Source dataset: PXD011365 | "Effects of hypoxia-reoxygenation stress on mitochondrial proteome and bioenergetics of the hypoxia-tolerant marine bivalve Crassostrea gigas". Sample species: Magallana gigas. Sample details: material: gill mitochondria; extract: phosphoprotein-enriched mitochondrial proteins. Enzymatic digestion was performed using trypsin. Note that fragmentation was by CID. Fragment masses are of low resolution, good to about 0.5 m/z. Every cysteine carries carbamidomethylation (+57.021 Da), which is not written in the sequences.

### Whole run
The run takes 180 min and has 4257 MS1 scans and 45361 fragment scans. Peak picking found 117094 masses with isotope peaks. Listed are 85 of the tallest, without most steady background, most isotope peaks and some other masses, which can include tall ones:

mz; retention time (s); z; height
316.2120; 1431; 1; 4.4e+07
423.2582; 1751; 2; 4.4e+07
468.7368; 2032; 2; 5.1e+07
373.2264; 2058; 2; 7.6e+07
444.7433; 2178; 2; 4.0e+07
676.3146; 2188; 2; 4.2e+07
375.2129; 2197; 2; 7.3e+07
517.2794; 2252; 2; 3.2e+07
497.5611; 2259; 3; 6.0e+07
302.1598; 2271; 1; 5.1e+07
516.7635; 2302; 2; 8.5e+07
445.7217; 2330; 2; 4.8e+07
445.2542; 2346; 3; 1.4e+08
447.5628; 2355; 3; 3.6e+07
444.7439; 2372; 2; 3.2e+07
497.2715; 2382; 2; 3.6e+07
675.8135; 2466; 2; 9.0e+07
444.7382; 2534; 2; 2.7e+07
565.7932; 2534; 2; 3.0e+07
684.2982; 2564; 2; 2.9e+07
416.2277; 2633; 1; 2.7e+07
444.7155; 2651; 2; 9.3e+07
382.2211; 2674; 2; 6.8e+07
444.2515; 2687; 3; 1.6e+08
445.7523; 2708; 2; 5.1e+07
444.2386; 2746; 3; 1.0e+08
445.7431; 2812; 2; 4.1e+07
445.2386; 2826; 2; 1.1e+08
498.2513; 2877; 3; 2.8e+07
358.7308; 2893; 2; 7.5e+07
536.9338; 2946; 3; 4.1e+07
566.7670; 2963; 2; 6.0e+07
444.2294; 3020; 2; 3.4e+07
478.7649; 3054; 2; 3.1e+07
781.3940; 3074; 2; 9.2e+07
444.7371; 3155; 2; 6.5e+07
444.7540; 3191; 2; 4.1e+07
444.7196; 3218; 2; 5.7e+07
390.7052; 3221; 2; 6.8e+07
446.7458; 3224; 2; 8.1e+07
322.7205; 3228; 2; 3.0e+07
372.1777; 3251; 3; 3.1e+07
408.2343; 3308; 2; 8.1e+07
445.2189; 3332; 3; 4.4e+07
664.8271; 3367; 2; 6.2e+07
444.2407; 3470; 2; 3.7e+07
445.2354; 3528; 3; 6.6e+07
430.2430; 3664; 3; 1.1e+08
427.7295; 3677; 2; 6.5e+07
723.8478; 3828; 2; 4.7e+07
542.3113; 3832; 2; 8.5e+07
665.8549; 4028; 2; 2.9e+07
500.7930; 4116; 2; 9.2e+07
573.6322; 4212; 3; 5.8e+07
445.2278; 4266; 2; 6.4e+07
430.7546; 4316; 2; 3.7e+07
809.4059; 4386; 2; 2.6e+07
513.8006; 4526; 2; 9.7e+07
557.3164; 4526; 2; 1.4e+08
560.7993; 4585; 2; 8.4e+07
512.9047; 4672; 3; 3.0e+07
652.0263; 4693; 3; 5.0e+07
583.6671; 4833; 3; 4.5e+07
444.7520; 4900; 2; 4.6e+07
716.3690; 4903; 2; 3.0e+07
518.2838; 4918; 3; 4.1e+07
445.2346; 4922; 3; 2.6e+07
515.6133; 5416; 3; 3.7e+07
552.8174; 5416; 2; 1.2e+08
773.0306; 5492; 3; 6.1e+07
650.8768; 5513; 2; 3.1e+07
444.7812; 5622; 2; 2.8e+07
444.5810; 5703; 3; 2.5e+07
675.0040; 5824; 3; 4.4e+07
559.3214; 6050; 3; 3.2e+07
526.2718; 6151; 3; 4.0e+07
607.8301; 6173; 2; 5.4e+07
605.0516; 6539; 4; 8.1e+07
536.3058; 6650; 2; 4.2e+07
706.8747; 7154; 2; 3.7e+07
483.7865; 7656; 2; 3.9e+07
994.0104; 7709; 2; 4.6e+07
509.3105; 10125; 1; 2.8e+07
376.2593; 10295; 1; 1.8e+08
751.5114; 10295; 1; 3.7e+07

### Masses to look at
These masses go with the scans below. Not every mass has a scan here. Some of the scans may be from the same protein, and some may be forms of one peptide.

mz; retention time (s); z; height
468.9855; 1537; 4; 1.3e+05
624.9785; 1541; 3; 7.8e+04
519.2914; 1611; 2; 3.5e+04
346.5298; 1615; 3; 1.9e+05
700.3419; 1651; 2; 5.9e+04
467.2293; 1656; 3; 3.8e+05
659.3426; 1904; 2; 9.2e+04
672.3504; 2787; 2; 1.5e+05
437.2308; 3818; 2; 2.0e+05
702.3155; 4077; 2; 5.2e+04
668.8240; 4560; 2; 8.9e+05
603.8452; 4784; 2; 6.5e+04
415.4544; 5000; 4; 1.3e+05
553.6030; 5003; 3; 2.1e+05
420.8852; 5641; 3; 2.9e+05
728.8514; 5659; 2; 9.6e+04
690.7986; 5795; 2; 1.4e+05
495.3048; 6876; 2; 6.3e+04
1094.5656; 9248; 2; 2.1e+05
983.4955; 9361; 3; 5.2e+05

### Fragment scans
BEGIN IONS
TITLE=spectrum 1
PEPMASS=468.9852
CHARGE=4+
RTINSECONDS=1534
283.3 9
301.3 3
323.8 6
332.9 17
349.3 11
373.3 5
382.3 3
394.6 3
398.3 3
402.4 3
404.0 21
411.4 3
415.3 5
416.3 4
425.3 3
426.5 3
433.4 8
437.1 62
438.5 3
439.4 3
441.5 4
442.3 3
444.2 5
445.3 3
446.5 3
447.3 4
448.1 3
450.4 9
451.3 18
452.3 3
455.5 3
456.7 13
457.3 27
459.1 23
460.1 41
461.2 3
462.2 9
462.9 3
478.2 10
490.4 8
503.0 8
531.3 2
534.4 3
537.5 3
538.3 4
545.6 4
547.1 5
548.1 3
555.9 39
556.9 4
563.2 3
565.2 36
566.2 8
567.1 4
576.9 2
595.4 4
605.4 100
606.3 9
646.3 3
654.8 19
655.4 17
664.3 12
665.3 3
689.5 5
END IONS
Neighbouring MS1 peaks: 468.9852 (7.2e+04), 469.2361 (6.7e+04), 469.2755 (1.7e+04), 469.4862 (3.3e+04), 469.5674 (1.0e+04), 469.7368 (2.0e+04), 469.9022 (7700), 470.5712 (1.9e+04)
Ion assignments:
349.3,y3 +SSR
478.2,y4 +E
565.2,y5 +S
283.3,y5²⁺
664.3,y6 +V
332.9,y6²⁺
555.9,b10²⁺
605.4,b11²⁺ +V
404.0,b11³⁺
654.8,b12²⁺ +V
437.1,b12³⁺
566.2,y5+i
665.3,y6+i
Peptide candidates:
1) RAPANKDEPMVVSESSR (99%)
Source protein: Protein TFG (CGI_10009756, K1PJM5, Magallana gigas)

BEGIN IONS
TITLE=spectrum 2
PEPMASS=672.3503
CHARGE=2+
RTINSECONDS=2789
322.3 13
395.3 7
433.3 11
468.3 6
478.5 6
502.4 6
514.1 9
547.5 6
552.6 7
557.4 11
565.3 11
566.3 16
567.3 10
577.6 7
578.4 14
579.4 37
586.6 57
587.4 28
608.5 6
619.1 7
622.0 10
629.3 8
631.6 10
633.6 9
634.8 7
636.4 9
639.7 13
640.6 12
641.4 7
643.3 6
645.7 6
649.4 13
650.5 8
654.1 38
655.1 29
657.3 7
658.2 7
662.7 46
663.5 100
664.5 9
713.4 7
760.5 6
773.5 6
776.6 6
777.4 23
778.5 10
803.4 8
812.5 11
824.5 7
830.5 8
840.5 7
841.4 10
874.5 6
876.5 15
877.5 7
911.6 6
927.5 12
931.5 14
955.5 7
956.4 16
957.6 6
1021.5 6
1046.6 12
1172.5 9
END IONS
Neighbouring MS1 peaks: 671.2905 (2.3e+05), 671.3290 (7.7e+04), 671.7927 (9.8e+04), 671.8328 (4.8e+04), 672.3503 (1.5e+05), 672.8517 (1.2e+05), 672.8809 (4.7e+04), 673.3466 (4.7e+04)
Ion assignments:
433.3,y4
649.4,y6 +TD
777.4,y7 +Q
876.5,y8 +V
1046.6,y10 +GL
622.0,y12²⁺ +PV
468.3,b5
911.6,b9
663.5,precursor-H2O²⁺
877.5,y8+i
Peptide candidates:
1) TPVGLVQTDGSNR (99%)
Source protein: Protein SMG9 (A0A8W8K1P3, Magallana gigas)

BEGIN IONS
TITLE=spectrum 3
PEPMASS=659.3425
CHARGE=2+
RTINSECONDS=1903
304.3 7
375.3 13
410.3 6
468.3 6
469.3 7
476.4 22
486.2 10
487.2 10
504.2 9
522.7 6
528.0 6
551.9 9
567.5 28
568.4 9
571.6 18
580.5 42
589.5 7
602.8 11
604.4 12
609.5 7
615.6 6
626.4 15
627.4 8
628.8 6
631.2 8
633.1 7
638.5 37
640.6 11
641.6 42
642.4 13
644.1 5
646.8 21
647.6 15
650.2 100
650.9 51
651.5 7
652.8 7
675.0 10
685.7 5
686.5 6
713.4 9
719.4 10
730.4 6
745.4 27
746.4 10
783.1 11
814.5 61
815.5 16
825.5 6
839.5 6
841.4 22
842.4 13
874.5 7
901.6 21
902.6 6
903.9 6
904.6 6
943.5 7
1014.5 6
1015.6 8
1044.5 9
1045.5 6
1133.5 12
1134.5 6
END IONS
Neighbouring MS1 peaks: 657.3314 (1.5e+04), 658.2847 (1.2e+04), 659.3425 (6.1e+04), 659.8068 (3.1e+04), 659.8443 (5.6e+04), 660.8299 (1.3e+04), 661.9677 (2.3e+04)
Ion assignments:
375.3,y3 +TVR
476.4,y4 +T
589.5,y5 +L
814.5,y7 +PQ
901.6,y8 +S
1015.6,y9 +N
580.5,y11²⁺ +SG
504.2,b6
943.5,b10
1044.5,b11 +T
486.2,b6-H2O
825.5,b9-NH3
650.2,precursor-H2O²⁺
815.5,y7+i
902.6,y8+i
1045.5,b11+i
Peptide candidates:
1) SASGNSPQLTTVR (99%)
Source protein: Protein TFG (CGI_10009756, K1PJM5, Magallana gigas)

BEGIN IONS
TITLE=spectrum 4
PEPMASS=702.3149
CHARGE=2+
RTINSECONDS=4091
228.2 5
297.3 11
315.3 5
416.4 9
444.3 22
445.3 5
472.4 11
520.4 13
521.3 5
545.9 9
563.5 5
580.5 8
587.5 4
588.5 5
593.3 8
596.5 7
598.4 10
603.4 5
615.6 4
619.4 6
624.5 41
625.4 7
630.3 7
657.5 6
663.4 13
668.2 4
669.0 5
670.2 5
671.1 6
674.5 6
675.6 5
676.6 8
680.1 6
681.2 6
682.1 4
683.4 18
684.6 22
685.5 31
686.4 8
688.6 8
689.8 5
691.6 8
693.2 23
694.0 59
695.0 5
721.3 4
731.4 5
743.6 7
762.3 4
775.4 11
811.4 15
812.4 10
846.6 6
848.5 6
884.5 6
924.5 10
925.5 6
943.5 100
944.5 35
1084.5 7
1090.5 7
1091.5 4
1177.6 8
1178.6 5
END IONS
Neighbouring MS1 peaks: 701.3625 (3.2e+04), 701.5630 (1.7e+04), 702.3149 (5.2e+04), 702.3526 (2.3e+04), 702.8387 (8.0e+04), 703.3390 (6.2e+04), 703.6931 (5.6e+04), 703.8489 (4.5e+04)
Ion assignments:
520.4,y4
683.4,y5 +Y
811.4,y6 +Q
924.5,y7 +L
1084.5,y8 +C
624.5,y9²⁺ +Y
593.3,b5
721.3,b6 +Q
884.5,b7 +Y
693.2,precursor-H2O²⁺
521.3,y4+i
925.5,y7+i
Peptide candidates:
1) GVYCLQYDETR (99%)
Source protein: F-box domain-containing protein (A0A8W8ISK5, Magallana gigas)

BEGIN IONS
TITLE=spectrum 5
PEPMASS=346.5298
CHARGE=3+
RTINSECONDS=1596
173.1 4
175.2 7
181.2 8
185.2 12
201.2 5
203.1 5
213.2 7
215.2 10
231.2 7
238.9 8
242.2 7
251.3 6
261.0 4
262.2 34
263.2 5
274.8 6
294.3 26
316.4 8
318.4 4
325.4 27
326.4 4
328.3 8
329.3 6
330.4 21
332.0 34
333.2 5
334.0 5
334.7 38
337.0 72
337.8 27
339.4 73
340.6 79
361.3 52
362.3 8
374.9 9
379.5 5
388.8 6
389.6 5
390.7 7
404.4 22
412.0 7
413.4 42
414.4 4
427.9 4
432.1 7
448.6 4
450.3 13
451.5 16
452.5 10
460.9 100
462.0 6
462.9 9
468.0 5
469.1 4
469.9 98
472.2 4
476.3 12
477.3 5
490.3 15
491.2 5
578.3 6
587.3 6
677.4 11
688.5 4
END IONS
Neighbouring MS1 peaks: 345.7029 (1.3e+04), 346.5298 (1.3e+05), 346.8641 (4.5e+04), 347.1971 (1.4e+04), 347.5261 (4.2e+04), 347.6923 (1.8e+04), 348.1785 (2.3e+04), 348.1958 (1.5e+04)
Ion assignments:
175.2,y1 +R
262.2,y2 +S
361.3,y3 +V
181.2,y3²⁺
490.3,y4 +E
587.3,y5 +P
294.3,y5²⁺
688.5,y6 +T
413.4,y7²⁺ +H
469.9,y8²⁺ +L
213.2,b2 +VL
451.5,b4 +HT
677.4,b6 +PE
339.4,b6²⁺
388.8,b7²⁺ +V
404.4,y7-H2O²⁺
330.4,b6-H2O²⁺
185.2,a2
340.6,precursor-H2O³⁺
362.3,y3+i
491.2,y4+i
Peptide candidates:
1) VLHTPEVSR (99%)
Source protein: EH domain-containing protein 1 (CGI_10005813, K1PWB9, Magallana gigas)

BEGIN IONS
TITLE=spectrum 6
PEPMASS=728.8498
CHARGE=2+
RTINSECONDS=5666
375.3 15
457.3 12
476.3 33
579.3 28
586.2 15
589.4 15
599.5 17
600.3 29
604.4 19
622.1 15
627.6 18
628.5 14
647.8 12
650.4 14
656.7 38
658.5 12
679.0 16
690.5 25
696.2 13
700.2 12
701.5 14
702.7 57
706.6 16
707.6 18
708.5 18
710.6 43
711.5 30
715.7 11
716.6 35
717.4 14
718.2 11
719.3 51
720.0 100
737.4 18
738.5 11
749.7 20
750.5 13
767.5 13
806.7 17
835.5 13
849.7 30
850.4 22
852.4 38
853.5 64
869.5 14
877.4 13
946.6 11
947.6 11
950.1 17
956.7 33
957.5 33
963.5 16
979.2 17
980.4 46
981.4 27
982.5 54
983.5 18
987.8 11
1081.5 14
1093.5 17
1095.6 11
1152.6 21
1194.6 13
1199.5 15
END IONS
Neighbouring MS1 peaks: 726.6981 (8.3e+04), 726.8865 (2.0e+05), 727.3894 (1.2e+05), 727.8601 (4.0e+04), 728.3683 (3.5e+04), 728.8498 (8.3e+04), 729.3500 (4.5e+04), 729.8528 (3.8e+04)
Ion assignments:
476.3,y4
589.4,y5 +I
690.5,y6 +T
853.5,y7 +Y
982.5,y8 +E
1095.6,y9 +L
1152.6,y10 +G
656.7,y11²⁺ +C
604.4,b6
767.5,b7 +Y
457.3,b5-H2O
586.2,b6-H2O
850.4,b8-H2O
963.5,b9-H2O
720.0,precursor-H2O²⁺
983.5,y8+i
Peptide candidates:
1) GSCGLEYTIDLTK (99%)
Source protein: Store-operated calcium entry-associated regulatory factor (CGI_10019254, K1RN62, Magallana gigas)

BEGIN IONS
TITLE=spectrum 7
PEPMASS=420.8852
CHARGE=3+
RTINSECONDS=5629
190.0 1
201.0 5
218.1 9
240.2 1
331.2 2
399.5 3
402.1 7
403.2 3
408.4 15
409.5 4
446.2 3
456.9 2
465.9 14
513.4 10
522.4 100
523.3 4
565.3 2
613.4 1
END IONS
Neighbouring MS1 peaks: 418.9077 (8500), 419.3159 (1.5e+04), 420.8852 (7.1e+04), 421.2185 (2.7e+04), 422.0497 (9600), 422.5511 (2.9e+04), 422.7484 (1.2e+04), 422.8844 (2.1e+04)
Ion assignments:
565.3,y5
408.4,y7²⁺ +LH
465.9,y8²⁺ +D
522.4,y9²⁺ +L
402.1,y10³⁺ +C
218.1,b2 +GC
331.2,b3 +L
446.2,b4 +D
456.9,y8-H2O²⁺
513.4,y9-H2O²⁺
Peptide candidates:
1) GCLDLHTFIGK (99%)
Source protein: F-box/LRR-repeat protein 2 (A0A8W8NN72, Magallana gigas)

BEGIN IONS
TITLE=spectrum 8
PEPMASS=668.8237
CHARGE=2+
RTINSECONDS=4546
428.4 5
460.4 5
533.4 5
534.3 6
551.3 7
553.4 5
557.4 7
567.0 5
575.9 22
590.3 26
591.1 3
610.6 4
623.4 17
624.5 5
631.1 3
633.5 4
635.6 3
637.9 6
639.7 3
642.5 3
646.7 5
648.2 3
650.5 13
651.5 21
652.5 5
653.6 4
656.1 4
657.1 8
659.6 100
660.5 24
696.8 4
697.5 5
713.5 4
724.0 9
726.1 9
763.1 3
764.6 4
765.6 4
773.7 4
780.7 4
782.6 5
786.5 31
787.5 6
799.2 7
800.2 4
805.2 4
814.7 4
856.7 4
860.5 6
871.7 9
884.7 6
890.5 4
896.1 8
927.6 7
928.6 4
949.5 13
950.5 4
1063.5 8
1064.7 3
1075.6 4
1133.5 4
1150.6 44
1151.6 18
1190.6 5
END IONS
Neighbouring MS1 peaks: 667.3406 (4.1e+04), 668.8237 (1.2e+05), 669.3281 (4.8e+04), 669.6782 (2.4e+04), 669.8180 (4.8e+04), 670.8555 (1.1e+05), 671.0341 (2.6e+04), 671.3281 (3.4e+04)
Ion assignments:
460.4,y4
623.4,y5 +Y
786.5,y6 +Y
949.5,y7 +Y
1063.5,y8 +N
1150.6,y9 +S
575.9,y9²⁺
551.3,b5
1190.6,b10
1133.5,y9-NH3
534.3,b5-NH3
659.6,precursor-H2O²⁺
624.5,y5+i
787.5,y6+i
950.5,y7+i
1064.7,y8+i
1151.6,y9+i
Peptide candidates:
1) SVSNYYYEALK (99%)
Source protein: Cytochrome b (CYTB, C3S781, Magallana gigas)

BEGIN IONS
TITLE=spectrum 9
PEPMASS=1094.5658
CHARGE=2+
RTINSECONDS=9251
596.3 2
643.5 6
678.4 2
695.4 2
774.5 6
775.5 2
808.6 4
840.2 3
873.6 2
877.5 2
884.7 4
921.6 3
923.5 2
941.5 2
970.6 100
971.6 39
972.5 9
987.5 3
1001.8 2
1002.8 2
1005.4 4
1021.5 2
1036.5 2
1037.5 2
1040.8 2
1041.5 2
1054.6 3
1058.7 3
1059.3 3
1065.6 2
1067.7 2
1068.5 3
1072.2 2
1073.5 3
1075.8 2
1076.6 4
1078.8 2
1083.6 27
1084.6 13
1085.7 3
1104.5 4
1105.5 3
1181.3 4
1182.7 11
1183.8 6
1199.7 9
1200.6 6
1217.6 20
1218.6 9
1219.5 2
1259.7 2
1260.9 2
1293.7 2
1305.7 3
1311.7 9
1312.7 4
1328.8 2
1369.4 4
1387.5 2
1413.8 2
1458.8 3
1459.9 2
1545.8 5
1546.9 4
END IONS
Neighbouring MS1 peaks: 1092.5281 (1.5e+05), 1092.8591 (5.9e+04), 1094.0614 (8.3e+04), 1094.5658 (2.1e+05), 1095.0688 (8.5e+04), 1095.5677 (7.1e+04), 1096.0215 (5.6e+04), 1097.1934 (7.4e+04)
Ion assignments:
643.5,y6
774.5,y7 +M
873.6,y8 +V
970.6,y9 +P
1083.6,y10 +I
1182.7,y11 +V
1311.7,y12 +E
1458.8,y13 +F
1545.8,y14 +S
1005.4,b8
1104.5,b9 +V
1217.6,b10 +I
1413.8,b12 +PV
1293.7,y12-H2O
987.5,b8-H2O
1199.7,b10-H2O
775.5,y7+i
971.6,y9+i
1084.6,y10+i
1105.5,b9+i
1183.8,y11+i
1200.6,b10-H2O+i
1218.6,b10+i
1312.7,y12+i
1459.9,y13+i
1546.9,y14+i
Peptide candidates:
1) LYDSYSFEVIPVMGQVLAR isolated at M+1 (99%)
Source protein: 2-methoxy-6-polyprenyl-1,4-benzoquinol methylase, mitochondrial (A0A8W8KA60, Magallana gigas)

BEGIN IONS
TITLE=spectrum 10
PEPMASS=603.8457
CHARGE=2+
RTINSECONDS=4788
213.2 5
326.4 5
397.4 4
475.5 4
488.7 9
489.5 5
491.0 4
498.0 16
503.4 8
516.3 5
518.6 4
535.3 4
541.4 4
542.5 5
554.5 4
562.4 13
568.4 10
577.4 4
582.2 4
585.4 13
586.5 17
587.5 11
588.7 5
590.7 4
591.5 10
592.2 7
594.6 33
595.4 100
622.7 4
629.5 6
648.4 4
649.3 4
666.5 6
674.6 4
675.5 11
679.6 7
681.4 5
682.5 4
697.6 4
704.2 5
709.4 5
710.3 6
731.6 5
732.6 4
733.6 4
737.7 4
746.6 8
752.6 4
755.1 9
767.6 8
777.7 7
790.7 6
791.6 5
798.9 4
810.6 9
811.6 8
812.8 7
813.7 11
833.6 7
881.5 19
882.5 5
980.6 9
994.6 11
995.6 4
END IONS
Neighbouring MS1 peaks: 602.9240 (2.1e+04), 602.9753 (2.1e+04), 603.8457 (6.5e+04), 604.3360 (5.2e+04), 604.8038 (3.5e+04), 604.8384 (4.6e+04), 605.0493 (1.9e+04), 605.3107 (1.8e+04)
Ion assignments:
503.4,y5
666.5,y6 +Y
767.6,y7 +T
881.5,y8 +N
994.6,y9 +I
498.0,y9²⁺
213.2,b2 +VL
326.4,b3 +I
541.4,b5 +NT
648.4,y6-H2O
594.6,precursor-H2O²⁺
882.5,y8+i
995.6,y9+i
Peptide candidates:
1) VLINTYGLGTR (85%)
Source protein: VWFA domain-containing protein (A0A8W8MXQ9, Magallana gigas)

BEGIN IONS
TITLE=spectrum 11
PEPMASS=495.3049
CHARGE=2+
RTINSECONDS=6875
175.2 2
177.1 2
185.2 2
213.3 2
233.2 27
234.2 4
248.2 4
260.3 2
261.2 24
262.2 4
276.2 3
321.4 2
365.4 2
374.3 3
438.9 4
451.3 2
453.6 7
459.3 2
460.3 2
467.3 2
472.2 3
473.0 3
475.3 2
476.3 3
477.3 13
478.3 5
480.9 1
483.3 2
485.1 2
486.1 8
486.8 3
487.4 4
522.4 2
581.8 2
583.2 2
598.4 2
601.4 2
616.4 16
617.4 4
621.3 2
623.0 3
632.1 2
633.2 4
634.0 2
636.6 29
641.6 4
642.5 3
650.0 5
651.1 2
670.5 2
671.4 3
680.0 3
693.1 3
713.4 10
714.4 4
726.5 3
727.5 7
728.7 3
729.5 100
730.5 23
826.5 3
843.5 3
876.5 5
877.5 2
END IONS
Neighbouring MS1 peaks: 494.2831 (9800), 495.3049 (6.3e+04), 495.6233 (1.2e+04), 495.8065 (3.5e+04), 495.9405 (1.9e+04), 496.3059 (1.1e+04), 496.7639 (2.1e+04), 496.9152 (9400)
Ion assignments:
260.3,y2 +IK
487.4,y4 +NI
616.4,y5 +E
729.5,y6 +L
876.5,y7 +F
438.9,y7²⁺
261.2,b2 +LF
374.3,b3 +L
617.4,b5 +EN
730.5,b6 +I
843.5,b7 +I
713.4,b6-NH3
826.5,b7-NH3
233.2,a2
714.4,b6-NH3+i
877.5,y7+i
Peptide candidates:
1) LFLENIIK (50%)
2) LFIENLIK (50%)
These differ only by I and L, which have the same mass.
Source protein: non-specific serine/threonine protein kinase (CGI_10025899, K1RGW2, Magallana gigas)

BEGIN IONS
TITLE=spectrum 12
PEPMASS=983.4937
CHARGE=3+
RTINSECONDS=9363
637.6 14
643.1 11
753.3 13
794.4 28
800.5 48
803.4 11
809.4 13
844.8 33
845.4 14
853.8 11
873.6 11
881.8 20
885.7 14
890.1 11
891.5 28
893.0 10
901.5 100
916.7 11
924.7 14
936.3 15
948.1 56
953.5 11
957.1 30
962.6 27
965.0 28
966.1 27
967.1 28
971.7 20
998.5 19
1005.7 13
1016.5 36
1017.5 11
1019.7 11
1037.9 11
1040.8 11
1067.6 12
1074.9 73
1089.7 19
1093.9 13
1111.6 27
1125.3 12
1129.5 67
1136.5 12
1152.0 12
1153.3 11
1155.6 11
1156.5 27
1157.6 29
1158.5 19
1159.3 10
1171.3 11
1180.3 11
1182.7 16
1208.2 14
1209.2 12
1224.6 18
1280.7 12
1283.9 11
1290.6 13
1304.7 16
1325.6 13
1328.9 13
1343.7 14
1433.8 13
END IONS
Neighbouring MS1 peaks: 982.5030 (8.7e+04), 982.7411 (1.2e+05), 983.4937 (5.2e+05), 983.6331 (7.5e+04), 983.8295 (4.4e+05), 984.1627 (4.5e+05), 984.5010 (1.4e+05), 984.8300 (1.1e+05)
Ion assignments:
800.5,y8
901.5,y9 +T
1016.5,y10 +D
1129.5,y11 +I
1343.7,y13 +TI
936.3,y18²⁺
753.3,b6
1290.6,b11
803.4,b14²⁺ +DSL
967.1,b17²⁺ +TII
1074.9,b19²⁺ +DT
1152.0,b21²⁺ +PG
998.5,y10-H2O
1111.6,y11-H2O
844.8,b15-H2O²⁺
1017.5,y10+i
Peptide candidates:
1) FQCSMVNNPVLDSLTIIDTPGILSGEK (90%)
Source protein: EH domain-containing protein 1 (CGI_10005813, K1PWB9, Magallana gigas)

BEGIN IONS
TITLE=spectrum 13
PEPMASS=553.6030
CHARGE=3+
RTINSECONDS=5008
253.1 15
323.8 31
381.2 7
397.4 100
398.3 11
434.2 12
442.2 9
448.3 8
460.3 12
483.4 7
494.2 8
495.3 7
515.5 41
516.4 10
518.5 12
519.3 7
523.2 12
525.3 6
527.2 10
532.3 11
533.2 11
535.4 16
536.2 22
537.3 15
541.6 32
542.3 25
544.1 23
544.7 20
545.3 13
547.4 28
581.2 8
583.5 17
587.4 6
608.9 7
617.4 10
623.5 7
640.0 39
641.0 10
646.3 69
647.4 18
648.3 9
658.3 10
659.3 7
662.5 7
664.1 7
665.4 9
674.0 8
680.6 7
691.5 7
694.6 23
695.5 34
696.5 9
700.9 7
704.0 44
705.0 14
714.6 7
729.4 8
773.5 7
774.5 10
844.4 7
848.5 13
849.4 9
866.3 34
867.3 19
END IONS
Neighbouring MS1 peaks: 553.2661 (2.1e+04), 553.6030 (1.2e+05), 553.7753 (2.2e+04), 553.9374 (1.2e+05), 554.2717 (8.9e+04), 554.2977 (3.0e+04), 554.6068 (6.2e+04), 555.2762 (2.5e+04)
Ion assignments:
434.2,y3 +MKR
646.3,y5 +PD
323.8,y5²⁺
397.4,y6²⁺ +F
483.4,y8²⁺ +GD
583.5,y10²⁺ +SL
640.0,y11²⁺ +I
704.0,y12²⁺ +Q
515.5,y13³⁺ +H
253.1,b2 +DH
381.2,b3 +Q
494.2,b4 +I
581.2,b5 +S
866.3,b8 +LGD
647.4,y5+i
867.3,b8+i
Peptide candidates:
1) DHQISLGDFPDMKR (99%)
Source protein: EH domain-containing protein 1 (CGI_10005813, K1PWB9, Magallana gigas)

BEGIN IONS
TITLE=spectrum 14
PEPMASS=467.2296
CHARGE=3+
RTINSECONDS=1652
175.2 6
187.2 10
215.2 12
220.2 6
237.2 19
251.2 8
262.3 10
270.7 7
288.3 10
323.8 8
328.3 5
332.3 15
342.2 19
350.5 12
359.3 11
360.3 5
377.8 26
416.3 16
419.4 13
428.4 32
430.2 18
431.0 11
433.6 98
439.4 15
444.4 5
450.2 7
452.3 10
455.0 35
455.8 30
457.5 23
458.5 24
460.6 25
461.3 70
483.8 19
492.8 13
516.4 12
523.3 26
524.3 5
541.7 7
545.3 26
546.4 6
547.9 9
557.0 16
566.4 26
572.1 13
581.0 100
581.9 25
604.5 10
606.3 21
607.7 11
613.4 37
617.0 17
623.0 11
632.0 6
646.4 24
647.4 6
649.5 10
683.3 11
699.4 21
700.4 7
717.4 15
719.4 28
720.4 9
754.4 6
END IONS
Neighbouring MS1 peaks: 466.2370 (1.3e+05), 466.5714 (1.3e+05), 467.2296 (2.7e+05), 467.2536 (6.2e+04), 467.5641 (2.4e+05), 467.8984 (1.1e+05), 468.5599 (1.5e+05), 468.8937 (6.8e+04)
Ion assignments:
175.2,y1 +R
288.3,y2 +L
416.3,y3 +Q
545.3,y4 +E
646.4,y5 +T
717.4,y6 +A
359.3,y6²⁺
439.4,y7²⁺ +C
632.0,y12²⁺
251.2,b2 +HI
452.3,b5 +GSG
523.3,b6 +A
262.3,b6²⁺
683.3,b7 +C
342.2,b7²⁺
754.4,b8 +A
377.8,b8²⁺
428.4,b9²⁺ +T
492.8,b10²⁺ +E
557.0,b11²⁺ +Q
613.4,b12²⁺ +L
461.3,precursor-H2O³⁺
524.3,b6+i
546.4,y4+i
647.4,y5+i
Peptide candidates:
1) HIGSGACATEQLR (99%)
Source protein: F-box/LRR-repeat protein 2 (A0A8W8NN72, Magallana gigas)

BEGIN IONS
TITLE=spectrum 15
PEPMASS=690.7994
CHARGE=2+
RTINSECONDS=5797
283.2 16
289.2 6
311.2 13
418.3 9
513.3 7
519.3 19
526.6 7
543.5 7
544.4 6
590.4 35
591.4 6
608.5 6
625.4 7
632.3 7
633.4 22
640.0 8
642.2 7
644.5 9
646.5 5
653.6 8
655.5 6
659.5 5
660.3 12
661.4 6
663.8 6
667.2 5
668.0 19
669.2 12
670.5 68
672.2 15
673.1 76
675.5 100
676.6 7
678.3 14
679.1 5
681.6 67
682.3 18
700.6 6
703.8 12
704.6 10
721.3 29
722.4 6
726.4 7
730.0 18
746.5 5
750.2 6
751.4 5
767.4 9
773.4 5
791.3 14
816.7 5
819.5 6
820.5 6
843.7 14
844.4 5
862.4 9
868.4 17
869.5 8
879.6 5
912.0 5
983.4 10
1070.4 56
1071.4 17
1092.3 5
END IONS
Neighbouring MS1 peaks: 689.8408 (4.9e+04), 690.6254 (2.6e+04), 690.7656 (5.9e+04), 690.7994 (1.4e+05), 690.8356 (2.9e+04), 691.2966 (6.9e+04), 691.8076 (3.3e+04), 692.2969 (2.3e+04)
Ion assignments:
289.2,y3 +GGR
418.3,y4 +E
519.3,y5 +T
590.4,y6 +A
721.3,y7 +M
868.4,y8 +F
983.4,y9 +D
1070.4,y10 +S
311.2,b2 +YF
513.3,b4 +SD
660.3,b5 +F
791.3,b6 +M
862.4,b7 +A
1092.3,b9 +TE
773.4,b6-H2O
844.4,b7-H2O
283.2,a2
632.3,a5
681.6,precursor-H2O²⁺
591.4,y6+i
661.4,b5+i
722.4,y7+i
869.5,y8+i
1071.4,y10+i
Peptide candidates:
1) YFSDFMATEGGR (99%)
Source protein: Heparanase (A0A8W8IJ71, Magallana gigas)

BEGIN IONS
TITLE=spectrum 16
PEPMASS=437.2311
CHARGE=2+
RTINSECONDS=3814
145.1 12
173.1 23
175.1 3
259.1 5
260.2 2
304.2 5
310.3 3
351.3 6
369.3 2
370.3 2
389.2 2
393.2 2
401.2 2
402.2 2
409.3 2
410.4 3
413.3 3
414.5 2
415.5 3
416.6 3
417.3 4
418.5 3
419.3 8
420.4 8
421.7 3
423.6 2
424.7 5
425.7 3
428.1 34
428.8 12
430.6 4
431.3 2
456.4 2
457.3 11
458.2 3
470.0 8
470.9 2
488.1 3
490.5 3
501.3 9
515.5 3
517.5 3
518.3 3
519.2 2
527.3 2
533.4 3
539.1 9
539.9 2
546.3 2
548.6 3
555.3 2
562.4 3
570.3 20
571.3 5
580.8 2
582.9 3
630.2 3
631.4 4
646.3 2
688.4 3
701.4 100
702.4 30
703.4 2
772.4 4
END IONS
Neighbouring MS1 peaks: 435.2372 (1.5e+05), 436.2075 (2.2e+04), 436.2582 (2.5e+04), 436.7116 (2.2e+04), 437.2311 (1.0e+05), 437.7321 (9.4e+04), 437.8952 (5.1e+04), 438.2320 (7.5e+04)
Ion assignments:
310.3,y2 +YK
457.3,y3 +F
570.3,y4 +I
701.4,y5 +M
772.4,y6 +A
173.1,b2 +TA
304.2,b3 +M
417.3,b4 +I
546.3,b5-H2O
145.1,a2
389.2,a4
428.1,precursor-H2O²⁺
458.2,y3+i
571.3,y4+i
702.4,y5+i
Peptide candidates:
1) TAMIFYK (99%)
Source protein: folate gamma-glutamyl hydrolase (A0A8W8HSR6, Magallana gigas)

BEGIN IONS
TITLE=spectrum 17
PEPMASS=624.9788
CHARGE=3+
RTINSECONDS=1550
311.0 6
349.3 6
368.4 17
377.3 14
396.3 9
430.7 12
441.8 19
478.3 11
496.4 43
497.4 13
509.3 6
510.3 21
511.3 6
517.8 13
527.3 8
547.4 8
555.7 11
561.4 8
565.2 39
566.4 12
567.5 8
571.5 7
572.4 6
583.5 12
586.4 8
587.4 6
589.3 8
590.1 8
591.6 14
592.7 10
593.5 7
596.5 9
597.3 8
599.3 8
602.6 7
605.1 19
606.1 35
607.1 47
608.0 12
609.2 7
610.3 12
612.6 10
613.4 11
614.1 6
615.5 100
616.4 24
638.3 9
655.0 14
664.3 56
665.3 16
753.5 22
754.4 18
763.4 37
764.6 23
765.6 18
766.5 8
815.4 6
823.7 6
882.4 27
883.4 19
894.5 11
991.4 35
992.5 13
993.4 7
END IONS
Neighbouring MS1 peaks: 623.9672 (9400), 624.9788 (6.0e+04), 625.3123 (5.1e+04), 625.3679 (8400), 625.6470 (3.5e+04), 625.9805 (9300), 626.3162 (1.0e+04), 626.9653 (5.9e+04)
Same neutral mass as scan 1, at another charge and at about the same time. Recurring here: scan 1's b10²⁺, b12²⁺, y4, y5 and y6.
Ion assignments:
478.3,y4
565.2,y5 +S
664.3,y6 +V
763.4,y7 +V
894.5,y8 +M
991.4,y9 +P
496.4,y9²⁺
396.3,b4
510.3,b5 +N
638.3,b6 +K
377.3,b7²⁺ +D
882.4,b8 +E
441.8,b8²⁺
555.7,b10²⁺ +PM
655.0,b12²⁺ +VV
511.3,b5+i
566.4,y5+i
665.3,y6+i
883.4,b8+i
992.5,y9+i
Peptide candidates:
1) RAPANKDEPMVVSESSR (99%)
Source protein: Protein TFG (CGI_10009756, K1PJM5, Magallana gigas)

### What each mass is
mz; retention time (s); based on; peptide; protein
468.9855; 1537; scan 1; RAPANKDEPMVVSESSR; Protein TFG (K1PJM5)
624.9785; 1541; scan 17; RAPANKDEPMVVSESSR; Protein TFG (K1PJM5)
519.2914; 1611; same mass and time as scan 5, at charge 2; VLHTPEVSR; EH domain-containing protein 1 (K1PWB9)
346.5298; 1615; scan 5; VLHTPEVSR; EH domain-containing protein 1 (K1PWB9)
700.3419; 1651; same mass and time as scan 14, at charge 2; HIGSGACATEQLR; F-box/LRR-repeat protein 2 (A0A8W8NN72)
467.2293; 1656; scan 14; HIGSGACATEQLR; F-box/LRR-repeat protein 2 (A0A8W8NN72)
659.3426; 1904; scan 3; SASGNSPQLTTVR; Protein TFG (K1PJM5)
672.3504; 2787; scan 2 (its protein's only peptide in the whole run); TPVGLVQTDGSNR; Protein SMG9 (A0A8W8K1P3) (rests on one peptide)
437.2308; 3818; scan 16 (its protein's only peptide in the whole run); TAMIFYK; folate gamma-glutamyl hydrolase (A0A8W8HSR6) (rests on one peptide)
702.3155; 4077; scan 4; GVYCLQYDETR; F-box domain-containing protein (A0A8W8ISK5)
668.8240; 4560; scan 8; SVSNYYYEALK; CYTB
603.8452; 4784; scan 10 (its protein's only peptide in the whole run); VLINTYGLGTR; VWFA domain-containing protein (A0A8W8MXQ9) (rests on one peptide)
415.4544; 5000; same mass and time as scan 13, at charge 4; DHQISLGDFPDMKR; EH domain-containing protein 1 (K1PWB9)
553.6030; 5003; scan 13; DHQISLGDFPDMKR; EH domain-containing protein 1 (K1PWB9)
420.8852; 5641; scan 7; GCLDLHTFIGK; F-box/LRR-repeat protein 2 (A0A8W8NN72)
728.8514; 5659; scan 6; GSCGLEYTIDLTK; Store-operated calcium entry-associated regulatory factor (K1RN62)
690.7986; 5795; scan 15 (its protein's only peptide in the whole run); YFSDFMATEGGR; Heparanase (A0A8W8IJ71) (rests on one peptide)
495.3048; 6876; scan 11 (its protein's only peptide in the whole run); LFLENIIK (I or L uncertain); non-specific serine/threonine protein kinase (K1RGW2) (rests on one peptide)
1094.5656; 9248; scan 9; LYDSYSFEVIPVMGQVLAR isolated at M+1; 2-methoxy-6-polyprenyl-1,4-benzoquinol methylase, mitochondrial (A0A8W8KA60)
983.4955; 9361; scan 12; FQCSMVNNPVLDSLTIIDTPGILSGEK; EH domain-containing protein 1 (K1PWB9)

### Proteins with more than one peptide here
- Scans 1, 3 and 17: 2 peptides of Protein TFG (CGI_10009756, K1PJM5, Magallana gigas). These scans cover residues 110-122 and 154-170 of its 490 residues.
- Scans 5, 12 and 13: 3 peptides of EH domain-containing protein 1 (CGI_10005813, K1PWB9, Magallana gigas). These scans cover residues 136-162, 243-251 and 345-358 of its 536 residues.
- Scans 7 and 14: 2 peptides of F-box/LRR-repeat protein 2 (A0A8W8NN72, Magallana gigas). These scans cover residues 195-205 and 356-368 of its 447 residues.